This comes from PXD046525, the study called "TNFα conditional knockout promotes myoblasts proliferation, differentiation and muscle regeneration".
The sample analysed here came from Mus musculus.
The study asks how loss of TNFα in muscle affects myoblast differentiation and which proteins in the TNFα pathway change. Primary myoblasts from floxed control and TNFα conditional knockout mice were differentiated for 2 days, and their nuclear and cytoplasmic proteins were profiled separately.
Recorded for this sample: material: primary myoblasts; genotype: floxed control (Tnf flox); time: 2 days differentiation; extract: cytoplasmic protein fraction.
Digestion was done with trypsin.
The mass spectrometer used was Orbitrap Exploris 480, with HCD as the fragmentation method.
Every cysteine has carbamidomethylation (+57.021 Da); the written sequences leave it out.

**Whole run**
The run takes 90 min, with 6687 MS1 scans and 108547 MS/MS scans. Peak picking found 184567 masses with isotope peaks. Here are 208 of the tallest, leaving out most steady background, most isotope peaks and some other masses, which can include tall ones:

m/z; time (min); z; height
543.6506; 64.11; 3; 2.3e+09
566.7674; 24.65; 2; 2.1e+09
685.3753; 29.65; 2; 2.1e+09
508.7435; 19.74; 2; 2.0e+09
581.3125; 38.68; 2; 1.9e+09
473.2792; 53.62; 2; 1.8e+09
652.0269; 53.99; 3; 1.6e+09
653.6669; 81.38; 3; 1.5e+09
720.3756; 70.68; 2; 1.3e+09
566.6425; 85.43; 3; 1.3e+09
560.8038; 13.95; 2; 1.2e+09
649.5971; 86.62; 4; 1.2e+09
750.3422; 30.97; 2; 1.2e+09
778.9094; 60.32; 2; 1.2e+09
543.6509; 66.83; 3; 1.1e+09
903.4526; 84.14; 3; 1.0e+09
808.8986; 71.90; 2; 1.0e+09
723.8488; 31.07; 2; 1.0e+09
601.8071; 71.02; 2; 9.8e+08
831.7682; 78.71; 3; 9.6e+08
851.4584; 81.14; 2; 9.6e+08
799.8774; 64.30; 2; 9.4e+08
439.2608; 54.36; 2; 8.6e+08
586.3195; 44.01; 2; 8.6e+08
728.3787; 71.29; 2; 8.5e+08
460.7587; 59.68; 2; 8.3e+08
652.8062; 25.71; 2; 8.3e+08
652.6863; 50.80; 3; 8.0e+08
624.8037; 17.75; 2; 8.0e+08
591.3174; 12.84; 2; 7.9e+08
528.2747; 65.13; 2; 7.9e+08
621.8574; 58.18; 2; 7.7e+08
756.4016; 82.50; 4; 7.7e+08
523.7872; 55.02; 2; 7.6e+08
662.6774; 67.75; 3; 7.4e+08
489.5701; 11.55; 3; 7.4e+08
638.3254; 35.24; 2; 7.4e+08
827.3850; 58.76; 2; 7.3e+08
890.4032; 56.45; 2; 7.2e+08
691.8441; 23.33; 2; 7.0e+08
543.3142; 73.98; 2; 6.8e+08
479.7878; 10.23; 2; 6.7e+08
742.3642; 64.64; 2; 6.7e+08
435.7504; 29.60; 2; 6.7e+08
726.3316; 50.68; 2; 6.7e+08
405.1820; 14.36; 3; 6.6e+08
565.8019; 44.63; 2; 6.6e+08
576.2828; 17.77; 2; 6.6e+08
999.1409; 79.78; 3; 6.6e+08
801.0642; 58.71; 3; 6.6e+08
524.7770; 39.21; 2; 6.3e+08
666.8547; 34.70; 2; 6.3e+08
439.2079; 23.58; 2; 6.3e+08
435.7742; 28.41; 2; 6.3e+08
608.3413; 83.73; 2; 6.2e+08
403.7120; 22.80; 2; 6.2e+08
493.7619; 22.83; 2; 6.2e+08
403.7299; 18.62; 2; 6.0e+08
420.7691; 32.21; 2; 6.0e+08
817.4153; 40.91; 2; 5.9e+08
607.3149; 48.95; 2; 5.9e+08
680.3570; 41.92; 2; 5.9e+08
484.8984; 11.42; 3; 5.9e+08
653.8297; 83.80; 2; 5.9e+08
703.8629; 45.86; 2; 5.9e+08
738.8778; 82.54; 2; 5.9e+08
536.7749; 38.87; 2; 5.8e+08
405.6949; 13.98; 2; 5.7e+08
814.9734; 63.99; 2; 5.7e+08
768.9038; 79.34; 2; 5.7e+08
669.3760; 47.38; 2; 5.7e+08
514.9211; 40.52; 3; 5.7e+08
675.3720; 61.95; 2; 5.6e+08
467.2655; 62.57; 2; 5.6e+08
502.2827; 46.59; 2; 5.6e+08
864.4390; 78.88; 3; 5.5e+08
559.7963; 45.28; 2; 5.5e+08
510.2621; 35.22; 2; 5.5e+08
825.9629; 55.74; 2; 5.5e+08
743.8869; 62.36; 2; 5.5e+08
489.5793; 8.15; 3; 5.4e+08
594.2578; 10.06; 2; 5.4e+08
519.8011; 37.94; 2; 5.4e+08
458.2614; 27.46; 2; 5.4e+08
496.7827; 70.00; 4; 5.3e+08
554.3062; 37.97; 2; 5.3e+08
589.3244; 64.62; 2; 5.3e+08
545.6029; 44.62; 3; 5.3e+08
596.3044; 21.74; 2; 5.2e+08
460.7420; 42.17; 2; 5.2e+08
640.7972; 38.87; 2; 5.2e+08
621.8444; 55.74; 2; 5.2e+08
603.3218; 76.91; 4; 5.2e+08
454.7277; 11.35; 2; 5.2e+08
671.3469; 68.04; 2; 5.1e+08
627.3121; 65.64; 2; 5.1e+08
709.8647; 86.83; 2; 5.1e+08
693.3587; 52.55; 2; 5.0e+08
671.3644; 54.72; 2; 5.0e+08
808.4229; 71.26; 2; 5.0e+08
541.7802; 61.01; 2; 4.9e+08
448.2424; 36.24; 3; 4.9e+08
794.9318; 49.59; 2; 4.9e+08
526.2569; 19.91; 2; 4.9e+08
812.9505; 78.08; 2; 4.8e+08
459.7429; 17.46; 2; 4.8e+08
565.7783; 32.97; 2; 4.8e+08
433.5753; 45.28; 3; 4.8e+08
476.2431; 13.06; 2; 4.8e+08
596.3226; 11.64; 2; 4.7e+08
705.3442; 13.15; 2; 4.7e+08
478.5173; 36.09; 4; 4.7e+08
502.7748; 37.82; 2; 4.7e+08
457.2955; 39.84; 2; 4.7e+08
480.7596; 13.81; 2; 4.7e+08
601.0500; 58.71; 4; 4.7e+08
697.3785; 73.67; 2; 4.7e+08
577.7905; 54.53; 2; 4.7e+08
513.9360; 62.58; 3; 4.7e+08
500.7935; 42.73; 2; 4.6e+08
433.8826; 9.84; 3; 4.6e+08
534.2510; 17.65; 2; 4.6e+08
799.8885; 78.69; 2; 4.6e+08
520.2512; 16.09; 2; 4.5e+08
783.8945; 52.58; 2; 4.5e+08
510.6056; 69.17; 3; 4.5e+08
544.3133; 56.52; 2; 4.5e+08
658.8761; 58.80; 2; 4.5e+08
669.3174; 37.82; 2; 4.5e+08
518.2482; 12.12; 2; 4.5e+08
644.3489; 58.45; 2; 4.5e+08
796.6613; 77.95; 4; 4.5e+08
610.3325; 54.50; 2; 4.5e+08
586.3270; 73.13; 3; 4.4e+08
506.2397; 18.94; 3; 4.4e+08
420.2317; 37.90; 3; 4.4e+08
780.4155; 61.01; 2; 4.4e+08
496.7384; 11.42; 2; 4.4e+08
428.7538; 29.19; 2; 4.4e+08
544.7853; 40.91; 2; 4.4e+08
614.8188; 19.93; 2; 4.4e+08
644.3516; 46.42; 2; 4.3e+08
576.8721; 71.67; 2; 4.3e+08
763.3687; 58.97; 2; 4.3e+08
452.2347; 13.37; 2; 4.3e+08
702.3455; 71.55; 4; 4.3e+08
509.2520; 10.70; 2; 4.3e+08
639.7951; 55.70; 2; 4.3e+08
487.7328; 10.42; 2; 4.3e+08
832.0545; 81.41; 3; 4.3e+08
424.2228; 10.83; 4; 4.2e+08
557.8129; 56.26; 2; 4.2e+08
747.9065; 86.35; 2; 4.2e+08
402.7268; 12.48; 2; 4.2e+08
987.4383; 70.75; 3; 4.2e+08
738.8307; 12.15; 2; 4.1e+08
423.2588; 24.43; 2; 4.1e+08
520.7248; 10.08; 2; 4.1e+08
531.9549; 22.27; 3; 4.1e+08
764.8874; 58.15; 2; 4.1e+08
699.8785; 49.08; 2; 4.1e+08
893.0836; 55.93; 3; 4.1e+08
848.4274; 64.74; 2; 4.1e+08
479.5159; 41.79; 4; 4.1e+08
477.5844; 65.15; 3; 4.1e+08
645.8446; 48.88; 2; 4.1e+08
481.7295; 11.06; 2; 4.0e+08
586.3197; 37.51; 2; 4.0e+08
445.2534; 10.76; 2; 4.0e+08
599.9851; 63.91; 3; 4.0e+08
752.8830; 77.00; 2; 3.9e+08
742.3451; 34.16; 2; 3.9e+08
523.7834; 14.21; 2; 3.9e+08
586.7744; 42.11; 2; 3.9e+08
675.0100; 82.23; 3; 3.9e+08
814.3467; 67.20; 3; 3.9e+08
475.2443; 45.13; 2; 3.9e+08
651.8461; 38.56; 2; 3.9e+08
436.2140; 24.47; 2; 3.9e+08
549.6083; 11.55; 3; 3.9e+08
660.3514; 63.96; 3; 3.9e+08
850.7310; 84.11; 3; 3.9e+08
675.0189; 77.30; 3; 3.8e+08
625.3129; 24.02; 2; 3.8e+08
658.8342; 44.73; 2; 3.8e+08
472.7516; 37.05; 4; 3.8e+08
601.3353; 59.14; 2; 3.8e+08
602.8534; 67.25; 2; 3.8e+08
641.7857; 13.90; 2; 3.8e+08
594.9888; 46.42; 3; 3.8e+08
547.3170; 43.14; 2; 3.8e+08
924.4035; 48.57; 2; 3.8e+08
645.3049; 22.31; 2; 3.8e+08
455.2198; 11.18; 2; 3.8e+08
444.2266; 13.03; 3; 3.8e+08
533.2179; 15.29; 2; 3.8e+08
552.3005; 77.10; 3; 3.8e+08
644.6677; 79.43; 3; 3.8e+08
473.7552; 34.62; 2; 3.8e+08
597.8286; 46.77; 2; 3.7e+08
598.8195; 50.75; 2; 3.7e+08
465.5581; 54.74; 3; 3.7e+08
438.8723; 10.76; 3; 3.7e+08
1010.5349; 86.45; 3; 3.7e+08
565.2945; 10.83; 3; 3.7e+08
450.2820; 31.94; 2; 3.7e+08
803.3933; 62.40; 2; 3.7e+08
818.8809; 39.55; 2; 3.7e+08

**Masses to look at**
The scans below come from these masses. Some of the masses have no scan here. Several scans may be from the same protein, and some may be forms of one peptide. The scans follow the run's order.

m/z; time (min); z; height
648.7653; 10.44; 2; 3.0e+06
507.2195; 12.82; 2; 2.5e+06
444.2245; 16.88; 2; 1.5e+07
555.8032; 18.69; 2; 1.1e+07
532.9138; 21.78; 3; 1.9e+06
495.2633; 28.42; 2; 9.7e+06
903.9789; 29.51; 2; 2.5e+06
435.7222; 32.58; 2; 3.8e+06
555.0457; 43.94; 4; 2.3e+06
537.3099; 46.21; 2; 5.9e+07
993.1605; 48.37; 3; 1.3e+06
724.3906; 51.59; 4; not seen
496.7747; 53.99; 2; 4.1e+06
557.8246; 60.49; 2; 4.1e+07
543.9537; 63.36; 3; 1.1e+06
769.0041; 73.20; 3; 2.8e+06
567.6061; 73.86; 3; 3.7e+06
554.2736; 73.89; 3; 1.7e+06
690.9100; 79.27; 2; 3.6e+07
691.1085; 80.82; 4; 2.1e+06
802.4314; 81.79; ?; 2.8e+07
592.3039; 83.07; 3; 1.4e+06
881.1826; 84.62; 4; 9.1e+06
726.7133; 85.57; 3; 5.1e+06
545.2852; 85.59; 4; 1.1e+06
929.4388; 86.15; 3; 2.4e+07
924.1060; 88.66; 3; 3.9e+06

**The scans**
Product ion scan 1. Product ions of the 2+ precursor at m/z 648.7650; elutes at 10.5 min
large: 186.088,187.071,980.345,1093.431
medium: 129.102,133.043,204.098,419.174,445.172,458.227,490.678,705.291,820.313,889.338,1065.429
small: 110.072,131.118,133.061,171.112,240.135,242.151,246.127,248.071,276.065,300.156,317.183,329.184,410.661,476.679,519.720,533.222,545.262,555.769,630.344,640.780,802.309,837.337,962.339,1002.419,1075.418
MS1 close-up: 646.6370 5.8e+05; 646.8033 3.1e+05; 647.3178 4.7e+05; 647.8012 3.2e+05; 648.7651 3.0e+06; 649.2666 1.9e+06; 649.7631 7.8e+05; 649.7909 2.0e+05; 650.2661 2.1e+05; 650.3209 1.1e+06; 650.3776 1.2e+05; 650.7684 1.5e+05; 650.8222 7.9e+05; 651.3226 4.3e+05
ID: unassigned

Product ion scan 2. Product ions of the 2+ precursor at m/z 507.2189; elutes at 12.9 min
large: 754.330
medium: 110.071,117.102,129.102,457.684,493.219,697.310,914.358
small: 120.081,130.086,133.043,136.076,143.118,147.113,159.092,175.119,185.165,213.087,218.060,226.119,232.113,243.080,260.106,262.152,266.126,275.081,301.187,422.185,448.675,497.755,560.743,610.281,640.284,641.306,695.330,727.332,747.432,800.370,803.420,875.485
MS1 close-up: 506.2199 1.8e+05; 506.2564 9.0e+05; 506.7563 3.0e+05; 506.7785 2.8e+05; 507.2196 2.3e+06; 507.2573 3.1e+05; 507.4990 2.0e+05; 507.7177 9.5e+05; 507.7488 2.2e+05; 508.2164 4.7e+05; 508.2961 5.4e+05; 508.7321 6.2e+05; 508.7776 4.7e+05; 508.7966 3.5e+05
ID: VCGGFACSR
Reliability: almost certain
Alternative assignments: none found
Ions assigned:
ion	m/z
y(7)	754.33
y(8)	914.36
y(6)	697.31
y(8)++	457.68
y(4)	493.22
b(2)	260.11
imm(F)	120.08
a(2)	232.11
y(5)	640.28
imm(C(cam))	133.04
y(1)	175.12
y(3)	422.19
internal CGG	275.08
y(8)-H2O++	448.68
internal CG	218.06
y(2)	262.15

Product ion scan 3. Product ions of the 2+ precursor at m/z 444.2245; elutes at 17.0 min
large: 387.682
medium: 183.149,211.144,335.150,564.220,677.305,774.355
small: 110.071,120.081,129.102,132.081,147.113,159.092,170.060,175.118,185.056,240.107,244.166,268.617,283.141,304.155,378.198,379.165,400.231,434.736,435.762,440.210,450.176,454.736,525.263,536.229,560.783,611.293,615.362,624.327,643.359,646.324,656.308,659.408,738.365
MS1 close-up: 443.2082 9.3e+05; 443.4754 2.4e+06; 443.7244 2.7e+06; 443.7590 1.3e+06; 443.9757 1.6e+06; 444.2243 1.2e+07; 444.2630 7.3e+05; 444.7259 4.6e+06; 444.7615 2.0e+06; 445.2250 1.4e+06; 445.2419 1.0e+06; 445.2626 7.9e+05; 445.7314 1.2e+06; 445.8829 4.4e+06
ID: LPLNDCR
Reliability: almost certain
Alternative assignments: none found
Ions assigned:
ion	m/z
y(6)++	387.68
y(5)	677.31
y(6)	774.36
y(4)	564.22
y(2)	335.15
a(2)	183.15
b(2)	211.14
y(1)	175.12
internal PLND	440.21
y(6)-NH3++	379.17
y(3)	450.18

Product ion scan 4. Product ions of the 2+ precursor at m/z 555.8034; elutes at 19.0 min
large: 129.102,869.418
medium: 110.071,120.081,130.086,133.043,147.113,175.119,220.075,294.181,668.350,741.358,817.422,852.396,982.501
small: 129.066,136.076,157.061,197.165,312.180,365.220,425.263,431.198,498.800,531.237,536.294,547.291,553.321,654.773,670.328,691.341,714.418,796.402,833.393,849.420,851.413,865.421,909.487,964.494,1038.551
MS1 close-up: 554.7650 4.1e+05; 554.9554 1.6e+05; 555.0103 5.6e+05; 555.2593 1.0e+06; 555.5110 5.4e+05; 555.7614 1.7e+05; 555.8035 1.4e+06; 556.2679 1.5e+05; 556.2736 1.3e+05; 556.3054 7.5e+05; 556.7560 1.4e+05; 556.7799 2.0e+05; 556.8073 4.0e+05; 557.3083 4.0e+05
ID: KIQASSMAFK
Reliability: almost certain
Alternative assignments: none found
Ions assigned:
ion	m/z
y(1)-H2O	129.10
y(8)	869.42
y(9)	982.50
y(1)	147.11
y(7)	741.36
imm(F)	120.08
y(2)	294.18
y(8)-NH3	852.40
b(8)	817.42
y(1)-NH3	130.09
y(6)	670.33
precursor-NH3++	547.29
b(9)	964.49
y(8)-H2O	851.41
y(3)	365.22

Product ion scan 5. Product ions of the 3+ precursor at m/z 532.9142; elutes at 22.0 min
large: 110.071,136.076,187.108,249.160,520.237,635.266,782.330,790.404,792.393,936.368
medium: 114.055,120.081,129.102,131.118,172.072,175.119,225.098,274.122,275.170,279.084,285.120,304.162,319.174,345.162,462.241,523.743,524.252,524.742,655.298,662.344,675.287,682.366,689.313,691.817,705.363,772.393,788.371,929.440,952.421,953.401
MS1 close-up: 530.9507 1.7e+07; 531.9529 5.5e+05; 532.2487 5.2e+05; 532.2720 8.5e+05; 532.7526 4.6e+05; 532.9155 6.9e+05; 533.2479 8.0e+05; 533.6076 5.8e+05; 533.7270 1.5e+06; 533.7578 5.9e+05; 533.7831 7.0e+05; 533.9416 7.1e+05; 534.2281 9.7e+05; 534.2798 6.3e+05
ID: DVLGHEQYPDHMR
Reliability: highly likely
Alternative assignments: none found
Ions assigned:
ion	m/z
imm(H)	110.07
imm(Y)	136.08
y(10)++	635.27
a(2)	187.11
y(1)	175.12
y(5)	655.30
y(11)++	691.82

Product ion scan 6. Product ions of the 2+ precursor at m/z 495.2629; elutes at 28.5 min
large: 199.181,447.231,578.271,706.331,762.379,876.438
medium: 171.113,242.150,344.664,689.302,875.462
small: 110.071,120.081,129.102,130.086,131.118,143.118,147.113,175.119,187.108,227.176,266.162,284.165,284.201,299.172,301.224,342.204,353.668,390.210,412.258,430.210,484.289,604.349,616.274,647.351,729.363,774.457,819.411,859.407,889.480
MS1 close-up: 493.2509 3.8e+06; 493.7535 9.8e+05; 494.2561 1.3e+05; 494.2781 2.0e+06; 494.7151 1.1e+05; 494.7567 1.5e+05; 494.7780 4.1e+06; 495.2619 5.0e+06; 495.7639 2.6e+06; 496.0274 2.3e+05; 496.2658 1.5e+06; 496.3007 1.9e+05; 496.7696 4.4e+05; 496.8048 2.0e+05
ID: IGLQMGTNR
Reliability: almost certain
Alternative assignments: none found
Ions assigned:
ion	m/z
y(8)	876.44
y(5)	578.27
y(6)	706.33
y(4)	447.23
b(2)	171.11
internal LQ	242.15
y(6)-NH3	689.30
y(6)-H2O++	344.66
y(7)	819.41
a(2)	143.12
internal GLQ	299.17
y(8)-NH3	859.41
b(4)	412.26
y(6)++	353.67
y(4)-NH3	430.21
y(1)	175.12
y(3)	390.21

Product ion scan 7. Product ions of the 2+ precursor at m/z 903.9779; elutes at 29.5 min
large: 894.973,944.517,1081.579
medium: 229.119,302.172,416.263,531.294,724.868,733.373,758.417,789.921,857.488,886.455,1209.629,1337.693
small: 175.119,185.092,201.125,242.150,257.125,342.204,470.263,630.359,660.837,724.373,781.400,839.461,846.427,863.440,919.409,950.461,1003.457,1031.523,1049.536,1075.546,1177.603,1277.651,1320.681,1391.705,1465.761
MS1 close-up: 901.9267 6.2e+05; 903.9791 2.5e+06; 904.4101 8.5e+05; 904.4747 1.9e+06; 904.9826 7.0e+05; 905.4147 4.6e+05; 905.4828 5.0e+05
ID: EVLQQQHSVQVDQLR
Reliability: almost certain
Alternative assignments: none found
Ions assigned:
ion	m/z
precursor-H2O++	894.97
y(9)	1081.58
y(8)	944.52
y(13)++	789.92
y(6)	758.42
y(3)	416.26
y(10)	1209.63
y(12)-NH3++	724.87
y(11)	1337.69
b(2)	229.12
y(4)	531.29
y(12)++	733.37
y(7)	857.49
y(1)	175.12
b(7)	863.44
internal LQ	242.15
b(3)	342.20
b(9)	1049.54
y(11)-NH3++	660.84
y(12)-H2O++	724.37
b(10)	1177.60
y(5)	630.36
y(14)++	839.46
y(13)-NH3++	781.40
y(12)	1465.76
b(12)	1391.71
b(8)	950.46
b(9)-H2O	1031.52
internal QQ	257.13
b(4)	470.26
a(2)	201.13
y(11)-NH3	1320.68

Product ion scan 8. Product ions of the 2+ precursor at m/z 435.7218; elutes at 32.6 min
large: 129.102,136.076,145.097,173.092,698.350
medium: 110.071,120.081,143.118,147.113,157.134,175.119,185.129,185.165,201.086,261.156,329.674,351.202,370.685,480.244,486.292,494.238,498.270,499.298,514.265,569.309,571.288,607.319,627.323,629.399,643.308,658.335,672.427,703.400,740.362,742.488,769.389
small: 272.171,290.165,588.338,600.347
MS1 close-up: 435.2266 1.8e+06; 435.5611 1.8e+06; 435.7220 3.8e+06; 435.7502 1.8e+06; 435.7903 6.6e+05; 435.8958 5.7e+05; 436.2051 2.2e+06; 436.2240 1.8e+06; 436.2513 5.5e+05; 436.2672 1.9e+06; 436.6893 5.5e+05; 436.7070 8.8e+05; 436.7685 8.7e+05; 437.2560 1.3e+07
ID: no peptide assigned

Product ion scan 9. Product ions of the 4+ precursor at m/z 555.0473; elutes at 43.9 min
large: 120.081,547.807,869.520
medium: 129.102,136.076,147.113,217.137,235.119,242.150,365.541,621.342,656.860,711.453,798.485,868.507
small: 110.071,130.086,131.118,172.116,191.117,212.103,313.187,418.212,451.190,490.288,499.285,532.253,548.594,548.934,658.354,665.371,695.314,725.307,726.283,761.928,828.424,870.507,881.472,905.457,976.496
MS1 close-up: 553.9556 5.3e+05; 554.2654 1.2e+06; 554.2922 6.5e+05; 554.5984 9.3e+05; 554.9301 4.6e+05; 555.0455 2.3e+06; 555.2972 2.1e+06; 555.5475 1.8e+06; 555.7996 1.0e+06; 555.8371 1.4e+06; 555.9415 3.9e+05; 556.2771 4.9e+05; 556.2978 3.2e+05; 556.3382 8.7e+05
ID: MLPHSEPLAFPARPGGQGNIK
Reliability: highly likely
Alternative assignments: none found
Ions assigned:
ion	m/z
y(11)++	547.81
imm(F)	120.08
y(13)++	656.86
y(12)++	621.34
a(2)	217.14
y(11)+++	365.54
y(1)-H2O	129.10
internal PH	235.12
y(1)	147.11
b(9)	976.50
b(6)	695.31
imm(H)	110.07
y(15)++	761.93
y(19)+++	658.35
internal PGG	212.10
y(1)-NH3	130.09
b(8)	905.46
y(10)++	499.29

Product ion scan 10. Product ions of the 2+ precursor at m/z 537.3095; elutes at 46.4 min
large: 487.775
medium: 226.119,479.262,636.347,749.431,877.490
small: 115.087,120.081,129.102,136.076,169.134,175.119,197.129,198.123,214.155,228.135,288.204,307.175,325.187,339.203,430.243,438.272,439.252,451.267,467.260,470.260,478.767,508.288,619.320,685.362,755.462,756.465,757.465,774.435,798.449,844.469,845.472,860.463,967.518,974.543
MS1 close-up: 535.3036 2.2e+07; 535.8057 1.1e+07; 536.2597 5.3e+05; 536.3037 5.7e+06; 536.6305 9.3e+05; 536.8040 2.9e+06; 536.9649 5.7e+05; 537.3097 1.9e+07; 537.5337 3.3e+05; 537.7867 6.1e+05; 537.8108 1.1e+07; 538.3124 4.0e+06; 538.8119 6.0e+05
ID: VPQLQGYLR
Reliability: almost certain
Alternative assignments: none found
Ions assigned:
ion	m/z
y(8)++	487.78
y(6)	749.43
y(7)	877.49
internal PQ	226.12
y(5)	636.35
y(8)-NH3++	479.26
y(4)	508.29
y(8)	974.54
a(2)	169.13
b(2)	197.13
y(1)	175.12
y(7)-NH3	860.46
internal PQL	339.20
internal PQ-CO	198.12
b(3)	325.19
y(5)-NH3	619.32
internal PQLQ	467.26
y(2)	288.20
y(7)++	439.25
b(4)	438.27
b(3)-H2O	307.18
y(3)	451.27
imm(Y)	136.08

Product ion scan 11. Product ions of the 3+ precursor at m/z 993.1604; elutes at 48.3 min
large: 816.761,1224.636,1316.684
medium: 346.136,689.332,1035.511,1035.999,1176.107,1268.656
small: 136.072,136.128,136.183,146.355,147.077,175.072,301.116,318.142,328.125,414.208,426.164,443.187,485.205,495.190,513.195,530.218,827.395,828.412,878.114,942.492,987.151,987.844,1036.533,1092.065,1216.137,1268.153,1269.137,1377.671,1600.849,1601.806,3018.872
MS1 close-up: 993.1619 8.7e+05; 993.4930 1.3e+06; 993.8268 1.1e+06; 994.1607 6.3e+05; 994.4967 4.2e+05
ID: SSGNPSPPALGEGPRPVPPPCVPSGGGAPER
Reliability: highly likely
Alternative assignments: none found
Ions assigned:
ion	m/z
y(25)++	1224.64
y(27)++	1316.68
y(14)++	689.33
y(26)++ M+1	1268.66
y(24)++	1176.11
b(4)	346.14
y(21)++	1035.51
b(6)	530.22
b(6)-NH3	513.20
y(9)	827.40
y(26)++	1268.15
b(2)	175.07
y(19)++	942.49
y(14)	1377.67
y(9)++	414.21
b(17)	1600.85
b(5)-NH3	426.16
b(5)	443.19
a(4)	318.14
y(22)++	1092.07
a(2)	147.08
y(25)-NH3++	1216.14
precursor-H2O+++	987.15
b(4)-H2O	328.13

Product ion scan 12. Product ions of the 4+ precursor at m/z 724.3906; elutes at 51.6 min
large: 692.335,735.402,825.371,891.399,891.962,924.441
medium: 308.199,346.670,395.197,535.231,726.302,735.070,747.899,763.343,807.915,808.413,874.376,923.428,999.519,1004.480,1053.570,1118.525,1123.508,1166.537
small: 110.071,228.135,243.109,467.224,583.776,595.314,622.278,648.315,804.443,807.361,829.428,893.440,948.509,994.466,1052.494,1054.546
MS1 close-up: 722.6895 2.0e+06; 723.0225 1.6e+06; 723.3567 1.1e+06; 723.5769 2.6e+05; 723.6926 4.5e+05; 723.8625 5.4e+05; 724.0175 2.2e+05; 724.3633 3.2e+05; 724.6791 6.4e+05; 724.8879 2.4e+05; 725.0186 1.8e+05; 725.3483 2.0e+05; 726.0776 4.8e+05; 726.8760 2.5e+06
ID: HVETPQPPLLPAPAHHSFHLALSNQR
Reliability: about even
Alternative assignments: none found
Ions assigned:
ion	m/z
y(16)++	891.96
b(6)	692.34
y(20)+++ M+1	735.40
y(14)++ M+1	808.41
y(20)+++	735.07
y(14)++	807.92
y(19)++	1053.57
b(7)++	395.20
b(9)	999.52
internal PPL	308.20
b(6)++	346.67
b(4)	467.22
imm(H)	110.07
y(17)++	948.51

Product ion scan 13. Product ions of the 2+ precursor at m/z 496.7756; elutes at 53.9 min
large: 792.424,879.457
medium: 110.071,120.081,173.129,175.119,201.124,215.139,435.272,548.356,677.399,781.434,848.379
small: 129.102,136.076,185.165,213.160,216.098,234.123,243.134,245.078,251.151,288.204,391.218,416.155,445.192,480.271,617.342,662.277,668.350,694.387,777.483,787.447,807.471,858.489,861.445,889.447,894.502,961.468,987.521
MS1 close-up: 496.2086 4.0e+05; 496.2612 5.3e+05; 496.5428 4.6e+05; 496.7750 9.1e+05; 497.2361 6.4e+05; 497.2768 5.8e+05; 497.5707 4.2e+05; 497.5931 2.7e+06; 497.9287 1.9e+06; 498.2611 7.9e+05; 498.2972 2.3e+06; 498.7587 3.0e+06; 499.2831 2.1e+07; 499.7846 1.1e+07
ID: LSDEIFLR
Reliability: almost certain
Alternative assignments: none found
Ions assigned:
ion	m/z
y(7)	879.46
y(6)	792.42
a(2)	173.13
y(5)	677.40
y(4)	548.36
b(2)	201.12
y(3)	435.27
imm(F)	120.08
y(1)	175.12
internal EI-CO	215.14
internal EI	243.13
y(2)	288.20
y(7)-H2O	861.45
b(4)	445.19
internal DE	245.08

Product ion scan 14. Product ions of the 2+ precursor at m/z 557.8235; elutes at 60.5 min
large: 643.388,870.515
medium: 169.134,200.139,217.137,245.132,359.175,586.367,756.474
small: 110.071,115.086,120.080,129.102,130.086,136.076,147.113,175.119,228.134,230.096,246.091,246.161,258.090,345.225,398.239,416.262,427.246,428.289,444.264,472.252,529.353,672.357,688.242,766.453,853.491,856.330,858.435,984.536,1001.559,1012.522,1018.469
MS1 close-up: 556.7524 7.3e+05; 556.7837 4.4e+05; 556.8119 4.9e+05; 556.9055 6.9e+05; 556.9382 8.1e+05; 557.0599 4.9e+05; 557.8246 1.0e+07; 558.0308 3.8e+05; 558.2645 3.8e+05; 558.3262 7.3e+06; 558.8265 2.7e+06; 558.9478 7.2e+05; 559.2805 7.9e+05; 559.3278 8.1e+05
ID: LMNLGGLAVAR
Reliability: almost certain
Alternative assignments: none found
Ions assigned:
ion	m/z
y(7)	643.39
y(9)	870.52
a(2)	217.14
y(8)	756.47
b(3)	359.18
b(2)	245.13
y(6)	586.37
internal NL-CO	200.14
y(4)	416.26
internal MN	246.09
y(9)-NH3	853.49
y(10)	1001.56
internal NL	228.13
y(1)	175.12
y(10)-NH3	984.54
y(3)	345.23
y(9)-NH3++	427.25

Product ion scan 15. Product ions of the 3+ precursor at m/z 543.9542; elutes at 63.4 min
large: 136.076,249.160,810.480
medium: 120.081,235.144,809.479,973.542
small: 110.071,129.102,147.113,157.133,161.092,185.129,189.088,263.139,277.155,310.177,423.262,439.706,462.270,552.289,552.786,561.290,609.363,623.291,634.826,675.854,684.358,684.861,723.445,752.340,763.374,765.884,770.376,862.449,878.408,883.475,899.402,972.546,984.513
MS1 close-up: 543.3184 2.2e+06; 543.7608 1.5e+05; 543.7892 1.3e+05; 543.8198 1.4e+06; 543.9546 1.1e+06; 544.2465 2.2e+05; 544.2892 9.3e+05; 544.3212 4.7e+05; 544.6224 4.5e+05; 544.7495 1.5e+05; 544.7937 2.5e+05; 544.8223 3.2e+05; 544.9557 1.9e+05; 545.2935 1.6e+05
ID: VYVFHTLGQYFQK
Reliability: almost certain
Alternative assignments: none found
Ions assigned:
ion	m/z
imm(Y)	136.08
imm(F)	120.08
a(2)	235.14
y(1)	147.11
y(8)	984.51
y(1)-H2O	129.10
y(9)++	561.29
imm(H)	110.07
b(2)	263.14
y(12)++	765.88
y(6)	770.38
y(9)-H2O++ M+1	552.79
y(7)	883.48
y(10)++	634.83
y(11)++ M+1	684.86
y(11)-NH3++	675.85
y(11)++	684.36
y(9)-H2O++	552.29

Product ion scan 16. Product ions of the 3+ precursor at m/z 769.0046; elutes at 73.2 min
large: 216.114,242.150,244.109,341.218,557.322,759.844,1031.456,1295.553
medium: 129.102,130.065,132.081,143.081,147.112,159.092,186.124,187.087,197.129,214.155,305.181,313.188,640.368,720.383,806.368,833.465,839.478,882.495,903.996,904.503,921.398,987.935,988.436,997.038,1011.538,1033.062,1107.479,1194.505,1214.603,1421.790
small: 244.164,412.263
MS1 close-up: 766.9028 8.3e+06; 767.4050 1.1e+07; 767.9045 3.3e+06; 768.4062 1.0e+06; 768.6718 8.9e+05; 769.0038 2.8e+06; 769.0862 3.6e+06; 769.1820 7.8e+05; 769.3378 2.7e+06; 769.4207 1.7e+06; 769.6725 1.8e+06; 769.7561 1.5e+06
ID: GWSSDENEWDEHLYPVWR
Reliability: highly likely
Alternative assignments: none found
Ions assigned:
ion	m/z
a(2)	216.11
y(16)++	1031.46
b(2)	244.11
y(4)	557.32
imm(W)	159.09
y(5)	720.38
y(15)++ M+1	988.44
y(6)	833.47
y(9)	1214.60
y(15)++	987.94
Apparently also in the isolation window: AAVAWEAGKPLSIEEIEVAPPK, charge 3, m/z 769.09; its peaks: b(2) 143.08, y(1) 147.11, b(3) 242.15, b(4) 313.19, y(3) 341.22, y(6) 640.37, y(8) 882.50, y(9) 1011.54, y(13) 1421.79

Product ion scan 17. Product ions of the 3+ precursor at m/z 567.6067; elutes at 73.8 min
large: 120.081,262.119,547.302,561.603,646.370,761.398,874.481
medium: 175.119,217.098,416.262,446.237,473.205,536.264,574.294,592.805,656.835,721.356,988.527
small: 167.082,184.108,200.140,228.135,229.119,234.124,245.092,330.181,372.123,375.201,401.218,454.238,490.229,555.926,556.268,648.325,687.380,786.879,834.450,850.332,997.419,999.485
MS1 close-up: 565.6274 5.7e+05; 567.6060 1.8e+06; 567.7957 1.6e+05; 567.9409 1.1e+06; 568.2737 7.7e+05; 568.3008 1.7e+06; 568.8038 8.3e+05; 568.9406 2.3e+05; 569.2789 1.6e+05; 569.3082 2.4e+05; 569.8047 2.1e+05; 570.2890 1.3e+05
ID: none found

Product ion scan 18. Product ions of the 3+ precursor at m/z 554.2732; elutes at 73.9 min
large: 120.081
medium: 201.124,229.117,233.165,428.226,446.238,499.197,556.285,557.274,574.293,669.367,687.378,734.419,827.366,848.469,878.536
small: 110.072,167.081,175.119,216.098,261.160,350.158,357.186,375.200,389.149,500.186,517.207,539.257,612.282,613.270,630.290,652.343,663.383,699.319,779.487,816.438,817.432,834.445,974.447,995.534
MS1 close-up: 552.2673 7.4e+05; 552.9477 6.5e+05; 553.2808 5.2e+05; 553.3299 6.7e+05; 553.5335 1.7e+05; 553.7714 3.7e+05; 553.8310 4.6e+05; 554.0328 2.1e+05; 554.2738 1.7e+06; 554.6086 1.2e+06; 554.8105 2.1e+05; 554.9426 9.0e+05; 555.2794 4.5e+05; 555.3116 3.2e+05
ID: QMEQISQFLQAAE[Dehydrated]R
Reliability: more likely than not
Alternative assignments: QMEQIS[Dehydrated]QFLQAAER (less likely)
The site of the modification is ambiguous.
Ions assigned, taking the likeliest candidate:
ion	m/z
imm(F)	120.08
y(5)	556.29
internal FL-CO	233.17
y(6)	669.37
y(4)	428.23
b(7)-H2O	827.37
b(4)-H2O	499.20
internal IS	201.12
b(4)	517.21
y(7)	816.44
b(6)-H2O	699.32
internal FL	261.16
b(8)-H2O	974.45
b(5)-H2O	612.28
b(4)-NH3	500.19
b(5)-NH3	613.27
b(3)	389.15
y(1)	175.12
internal SQ	216.10
b(5)	630.29
y(6)-NH3	652.34
y(5)-NH3	539.26
y(3)	357.19

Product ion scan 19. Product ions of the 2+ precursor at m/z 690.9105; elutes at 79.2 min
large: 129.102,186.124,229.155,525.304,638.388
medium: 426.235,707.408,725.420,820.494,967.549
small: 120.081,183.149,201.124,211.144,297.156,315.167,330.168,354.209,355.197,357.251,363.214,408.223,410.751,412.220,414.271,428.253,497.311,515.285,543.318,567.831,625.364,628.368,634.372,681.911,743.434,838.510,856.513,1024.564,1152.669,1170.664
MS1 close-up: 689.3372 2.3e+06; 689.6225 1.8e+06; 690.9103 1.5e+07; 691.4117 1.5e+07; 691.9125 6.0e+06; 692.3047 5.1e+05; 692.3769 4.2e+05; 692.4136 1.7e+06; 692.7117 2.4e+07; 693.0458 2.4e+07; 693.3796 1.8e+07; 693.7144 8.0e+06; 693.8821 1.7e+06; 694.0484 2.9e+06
ID: no reliable match

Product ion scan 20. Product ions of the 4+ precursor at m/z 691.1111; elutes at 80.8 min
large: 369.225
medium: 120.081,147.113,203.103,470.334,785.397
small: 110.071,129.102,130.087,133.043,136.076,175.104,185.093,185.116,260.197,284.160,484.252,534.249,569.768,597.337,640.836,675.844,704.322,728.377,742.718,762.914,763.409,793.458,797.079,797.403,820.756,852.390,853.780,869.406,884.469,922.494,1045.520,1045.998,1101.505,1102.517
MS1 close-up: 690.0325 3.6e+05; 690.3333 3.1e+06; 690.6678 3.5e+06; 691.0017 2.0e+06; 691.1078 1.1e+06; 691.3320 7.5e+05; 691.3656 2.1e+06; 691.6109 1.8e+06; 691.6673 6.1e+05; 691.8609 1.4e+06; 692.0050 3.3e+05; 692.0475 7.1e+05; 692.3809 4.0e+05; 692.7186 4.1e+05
ID: TTVAYHEAGHAVVGWFLEHADPLLK
Reliability: almost certain
Alternative assignments: none found
Ions assigned:
ion	m/z
y(4)	470.33
imm(F)	120.08
b(2)	203.10
y(1)	147.11
y(1)-NH3	130.09
b(11)++	569.77
imm(H)	110.07
b(3)-H2O	284.16
y(23)+++	853.78
y(22)+++	820.76
imm(Y)	136.08
b(2)-H2O	185.09
y(20)+++	742.72
y(8)	922.49
y(7)	793.46
b(10)++	534.25
y(13)++ M+1	763.41
y(13)++	762.91
y(1)-H2O	129.10
y(21)+++	797.08
y(2)	260.20
Apparently also in the isolation window: YETNLTFVGCVGMLDPPR, charge 3, m/z 690.33; its peaks: y(3) 369.23, y(4) 484.25, y(5) 597.34, y(6) 728.38, y(7) 785.40, b(7) 869.41, y(8) 884.47

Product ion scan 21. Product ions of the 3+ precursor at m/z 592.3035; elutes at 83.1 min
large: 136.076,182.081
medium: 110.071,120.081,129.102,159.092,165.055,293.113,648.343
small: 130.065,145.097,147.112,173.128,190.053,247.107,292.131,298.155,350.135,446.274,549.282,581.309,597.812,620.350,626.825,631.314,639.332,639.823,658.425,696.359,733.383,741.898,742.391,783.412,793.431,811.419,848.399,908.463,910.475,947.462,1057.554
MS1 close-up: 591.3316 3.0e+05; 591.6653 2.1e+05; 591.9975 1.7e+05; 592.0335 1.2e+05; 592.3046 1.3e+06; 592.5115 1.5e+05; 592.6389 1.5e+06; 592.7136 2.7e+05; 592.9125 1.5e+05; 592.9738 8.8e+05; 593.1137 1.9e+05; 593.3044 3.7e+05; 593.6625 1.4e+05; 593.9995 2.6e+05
ID: KWSFVYVFHTLGQY
Reliability: almost certain
Alternative assignments: none found
Ions assigned:
ion	m/z
imm(Y)	136.08
y(1)	182.08
b(5)	648.34
imm(F)	120.08
imm(H)	110.07
imm(W)	159.09
y(2)-NH3	293.11
b(12)++	733.38
b(6)	811.42
b(10)-H2O++	639.33
y(3)-NH3	350.14
b(4)	549.28
y(8)-NH3	947.46
b(10)-NH3++	639.82
y(7)-NH3	848.40
b(8)	1057.55
b(2)-NH3	298.16
b(7)	910.48
b(9)++	597.81
b(11)-NH3++	696.36
b(5)-NH3	631.31
y(2)-H2O	292.13

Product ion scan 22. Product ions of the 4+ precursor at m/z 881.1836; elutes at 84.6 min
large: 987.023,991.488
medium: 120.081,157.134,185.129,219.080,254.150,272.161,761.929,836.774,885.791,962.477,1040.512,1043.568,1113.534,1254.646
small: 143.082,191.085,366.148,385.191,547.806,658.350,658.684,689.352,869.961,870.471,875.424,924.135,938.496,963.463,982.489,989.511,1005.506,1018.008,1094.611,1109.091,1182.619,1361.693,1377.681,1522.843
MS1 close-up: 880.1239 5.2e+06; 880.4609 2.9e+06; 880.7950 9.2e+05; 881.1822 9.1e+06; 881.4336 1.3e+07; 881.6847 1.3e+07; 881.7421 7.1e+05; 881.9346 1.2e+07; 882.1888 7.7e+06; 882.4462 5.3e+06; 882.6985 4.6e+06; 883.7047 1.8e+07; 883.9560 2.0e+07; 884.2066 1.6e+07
Compared with scan 9, the neutral mass is about 1304.55 Da heavier. Recurring here: that scan's y(11)++, y(15)++ and y(19)+++.
ID: ALSMFSDDFGSFMLPHSEPLAFPARPGGQGNIK
Reliability: almost certain
Alternative assignments: none found
Ions assigned:
ion	m/z
y(19)++	987.02
y(28)+++	991.49
a(2)	157.13
b(3)	272.16
y(29)+++	1040.51
b(2)	185.13
imm(F)	120.08
b(3)-H2O	254.15
y(25)+++	885.79
y(24)+++	836.77
y(15)++	761.93
y(27)+++	962.48
internal SM	219.08
y(20)++	1043.57
y(24)++	1254.65
y(19)+++ M+1	658.68
internal SM-CO	191.09
y(21)++	1109.09
y(26)+++	924.14
y(22)++	1182.62
y(11)	1094.61
b(4)-H2O	385.19
y(19)+++	658.35
y(18)++	938.50
y(17)++	869.96
internal SMF	366.15
y(11)++	547.81
y(15)	1522.84

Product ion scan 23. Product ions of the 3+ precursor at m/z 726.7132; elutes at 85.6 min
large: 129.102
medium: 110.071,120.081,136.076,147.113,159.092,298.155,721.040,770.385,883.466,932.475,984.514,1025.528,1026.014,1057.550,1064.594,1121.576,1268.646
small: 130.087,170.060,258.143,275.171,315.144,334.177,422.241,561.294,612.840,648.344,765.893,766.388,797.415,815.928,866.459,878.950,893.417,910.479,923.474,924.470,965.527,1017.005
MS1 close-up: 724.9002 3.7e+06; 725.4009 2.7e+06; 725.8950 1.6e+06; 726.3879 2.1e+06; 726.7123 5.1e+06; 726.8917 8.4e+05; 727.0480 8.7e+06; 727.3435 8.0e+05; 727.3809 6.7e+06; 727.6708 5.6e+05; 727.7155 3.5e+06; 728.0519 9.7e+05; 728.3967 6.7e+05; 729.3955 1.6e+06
Relative to scan 21, this peptide measures about 403.23 Da heavier. Shared peaks include scan 21's b(5), b(7) and b(8).
ID: KWSFVYVFHTLGQYFQK
Reliability: almost certain
Alternative assignments: none found
Ions assigned:
ion	m/z
y(1)-H2O	129.10
imm(F)	120.08
imm(H)	110.07
y(8)	984.51
imm(W)	159.09
y(15)++	932.48
imm(Y)	136.08
y(16)++	1025.53
y(6)	770.39
precursor-NH3+++	721.04
y(7)	883.47
b(2)-NH3	298.16
y(9)	1121.58
y(1)	147.11
y(10)	1268.65
b(8)	1057.55
y(2)-NH3	258.14
y(12)++ M+1	766.39
b(5)	648.34
b(7)	910.48
y(9)++	561.29
b(13)++	797.42
y(1)-NH3	130.09
y(12)++	765.89
y(3)	422.24
y(16)-NH3++	1017.01
internal SFV	334.18
y(2)	275.17
y(15)-H2O++	923.47
b(14)++	878.95

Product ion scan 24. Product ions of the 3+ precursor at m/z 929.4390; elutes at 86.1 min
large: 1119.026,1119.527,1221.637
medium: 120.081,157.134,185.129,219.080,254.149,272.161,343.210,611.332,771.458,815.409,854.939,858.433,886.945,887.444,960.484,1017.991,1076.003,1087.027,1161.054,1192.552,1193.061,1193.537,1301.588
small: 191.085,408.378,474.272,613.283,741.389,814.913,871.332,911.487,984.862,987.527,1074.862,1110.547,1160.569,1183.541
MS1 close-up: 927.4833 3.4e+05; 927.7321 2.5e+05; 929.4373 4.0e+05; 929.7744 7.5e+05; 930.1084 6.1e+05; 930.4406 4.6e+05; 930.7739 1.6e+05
Relative to scan 22, the neutral mass is about 735.41 Da lighter. Shared peaks include that scan's b(2) and b(3). Moved by the same mass, divided by the ion's charge: scan 22's y(21)++ to 741.39 (y(13)++ here), y(22)++ to 814.91 (y(14)++ here), y(24)++ to 886.95 (y(16)++ here).
ID: ALSMFSDDFGSFM[Oxidation]LPHSEPLAFPAR
Reliability: almost certain
Alternative assignments: none found
Ions assigned:
ion	m/z
y(20)++ M+1	1119.53
y(11)	1221.64
y(20)++	1119.03
y(21)++ M+1	1193.06
b(3)	272.16
y(16)++ M+1	887.44
b(2)	185.13
imm(F)	120.08
y(17)++	960.48
y(21)++	1192.55
b(3)-H2O	254.15
y(16)++	886.95
a(2)	157.13
y(7)	771.46
y(15)++	858.43
internal SM	219.08
y(18)++	1017.99
y(11)++	611.33
y(20)-CH4SO++	1087.03
y(23)++	1301.59
y(3)	343.21
y(14)++ M+1	815.41
y(21)-H2O++	1183.54
y(14)++	814.91
y(9)	987.53
internal SM-CO	191.09
y(13)++	741.39

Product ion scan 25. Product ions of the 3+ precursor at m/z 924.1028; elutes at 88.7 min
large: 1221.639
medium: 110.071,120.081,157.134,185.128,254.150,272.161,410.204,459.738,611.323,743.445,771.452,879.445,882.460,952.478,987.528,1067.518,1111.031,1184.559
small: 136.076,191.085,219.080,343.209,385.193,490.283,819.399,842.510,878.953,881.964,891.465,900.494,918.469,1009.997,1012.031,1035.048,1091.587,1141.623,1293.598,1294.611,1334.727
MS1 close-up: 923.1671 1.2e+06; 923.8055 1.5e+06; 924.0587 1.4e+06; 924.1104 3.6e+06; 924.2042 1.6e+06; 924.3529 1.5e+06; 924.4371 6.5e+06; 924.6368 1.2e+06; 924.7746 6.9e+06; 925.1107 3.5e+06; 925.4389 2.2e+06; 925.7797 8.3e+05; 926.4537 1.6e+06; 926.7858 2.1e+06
Compared with scan 24, the neutral mass is about 16.01 Da lighter. Recurring here: that scan's b(2), b(3), y(3), y(7), y(9), y(11) and y(11)++. Shifted by that mass, divided by the ion's charge: scan 24's y(16)++ to 878.95, y(17)++ to 952.48, y(18)++ to 1010.00, y(20)++ to 1111.03, y(21)++ to 1184.56.
ID: ALSMFSDDFGSFMLPHSEPLAFPAR
Reliability: almost certain
Alternative assignments: none found
Ions assigned:
ion	m/z
y(11)	1221.64
y(20)++	1111.03
b(3)	272.16
a(2)	157.13
y(21)++	1184.56
imm(F)	120.08
y(7)	771.45
b(2)	185.13
y(11)++	611.32
b(3)-H2O	254.15
imm(H)	110.07
y(19)++	1067.52
y(9)	987.53
y(17)++	952.48
y(16)++	878.95
y(12)	1334.73
internal SM	219.08
y(23)++	1293.60
y(18)++	1010.00
y(3)	343.21
internal SM-CO	191.09
y(8)	900.49
y(4)	490.28
b(4)-H2O	385.19

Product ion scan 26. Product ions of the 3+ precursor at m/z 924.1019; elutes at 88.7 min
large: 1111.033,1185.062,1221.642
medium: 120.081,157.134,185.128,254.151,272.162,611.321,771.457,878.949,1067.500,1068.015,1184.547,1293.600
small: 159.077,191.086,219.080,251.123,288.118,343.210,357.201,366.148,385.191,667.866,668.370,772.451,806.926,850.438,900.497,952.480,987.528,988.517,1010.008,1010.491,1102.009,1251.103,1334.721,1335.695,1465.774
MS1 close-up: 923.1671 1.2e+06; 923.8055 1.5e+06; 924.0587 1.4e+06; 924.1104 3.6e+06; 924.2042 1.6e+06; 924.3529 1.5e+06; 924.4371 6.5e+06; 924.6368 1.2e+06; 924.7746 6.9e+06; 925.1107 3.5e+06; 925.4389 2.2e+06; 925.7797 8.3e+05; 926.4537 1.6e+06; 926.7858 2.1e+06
The same precursor as scan 25 and at about the same time. Shared peaks include that scan's y(12), y(16)++, y(17)++, y(18)++, y(19)++, y(20)++, y(21)++ and y(23)++.
ID: ALSMFSDDFGSFMLPHSEPLAFPAR
Reliability: highly likely
Alternative assignments: none found
Ions assigned:
ion	m/z
y(11)	1221.64
y(20)++	1111.03
y(11)++	611.32
b(3)	272.16
y(21)++	1184.55
b(3)-H2O	254.15
b(2)	185.13
a(2)	157.13
y(16)++	878.95
y(7)	771.46
imm(F)	120.08
y(19)++	1067.50
y(23)++	1293.60
y(3)	343.21
y(9)	987.53
y(17)++	952.48
y(12)	1334.72
internal SM-CO	191.09
internal SM	219.08
internal SMF	366.15
y(13)	1465.77
y(15)++	850.44
y(18)++	1010.01
b(4)-H2O	385.19
y(12)++ M+1	668.37
y(14)++	806.93
y(20)-H2O++	1102.01
y(8)	900.50
y(12)++	667.87

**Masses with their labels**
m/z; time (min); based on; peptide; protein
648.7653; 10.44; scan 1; unknown; -
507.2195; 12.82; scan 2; VCGGFACSR; Tspan31
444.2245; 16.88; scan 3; LPLNDCR; Cfl2
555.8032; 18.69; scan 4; KIQASSMAFK; Tagln2
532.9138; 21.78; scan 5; DVLGHEQYPDHMR; Gpnmb
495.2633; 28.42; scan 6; IGLQMGTNR; Tagln2
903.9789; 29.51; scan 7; EVLQQQHSVQVDQLR; Ikbkg
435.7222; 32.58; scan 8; unknown; -
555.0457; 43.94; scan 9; MLPHSEPLAFPARPGGQGNIK; Hspb7
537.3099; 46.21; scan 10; VPQLQGYLR; Rpl6
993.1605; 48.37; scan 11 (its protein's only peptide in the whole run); SSGNPSPPALGEGPRPVPPPCVPSGGGAPER; Ttc9 (rests on one peptide)
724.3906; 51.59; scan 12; HVETPQPPLLPAPAHHSFHLALSNQR (uncertain); Ikbkg, if the peptide is right
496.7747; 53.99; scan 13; LSDEIFLR; Gpnmb
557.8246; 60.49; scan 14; LMNLGGLAVAR; Tagln2
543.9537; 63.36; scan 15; VYVFHTLGQYFQK; Gpnmb
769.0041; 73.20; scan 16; GWSSDENEWDEHLYPVWR; Gpnmb
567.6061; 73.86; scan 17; unknown; -
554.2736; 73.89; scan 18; QMEQISQFLQAAE[Dehydrated]R (uncertain); Tagln2, if the peptide is right
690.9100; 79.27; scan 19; unknown; -
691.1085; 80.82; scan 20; TTVAYHEAGHAVVGWFLEHADPLLK; Afg3l1
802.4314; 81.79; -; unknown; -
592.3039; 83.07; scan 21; KWSFVYVFHTLGQY; Gpnmb
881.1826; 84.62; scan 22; ALSMFSDDFGSFMLPHSEPLAFPARPGGQGNIK; Hspb7
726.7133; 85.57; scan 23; KWSFVYVFHTLGQYFQK; Gpnmb
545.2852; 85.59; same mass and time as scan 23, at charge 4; KWSFVYVFHTLGQYFQK; Gpnmb
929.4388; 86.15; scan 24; ALSMFSDDFGSFM[Oxidation]LPHSEPLAFPAR; Hspb7
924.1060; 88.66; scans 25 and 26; ALSMFSDDFGSFMLPHSEPLAFPAR; Hspb7

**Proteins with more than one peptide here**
- Scans 4, 6 and 14: 3 peptides of Transgelin-2 (Tagln2, Q9WVA4). These scans cover residues 79-88, 129-139 and 174-182 of its 199 residues. Scan 18 may belong here too.
- Scans 5, 13, 15, 16, 21 and 23: 6 peptides of Transmembrane glycoprotein NMB (Gpnmb, Q99P91). These scans cover residues 27-39, 46-63, 170-186 and 250-257 of its 574 residues.
- Scans 9, 22, 24, 25 and 26: 3 peptides of Heat shock protein beta-7 (Hspb7, P35385). These scans cover residues 43-75 of its 169 residues.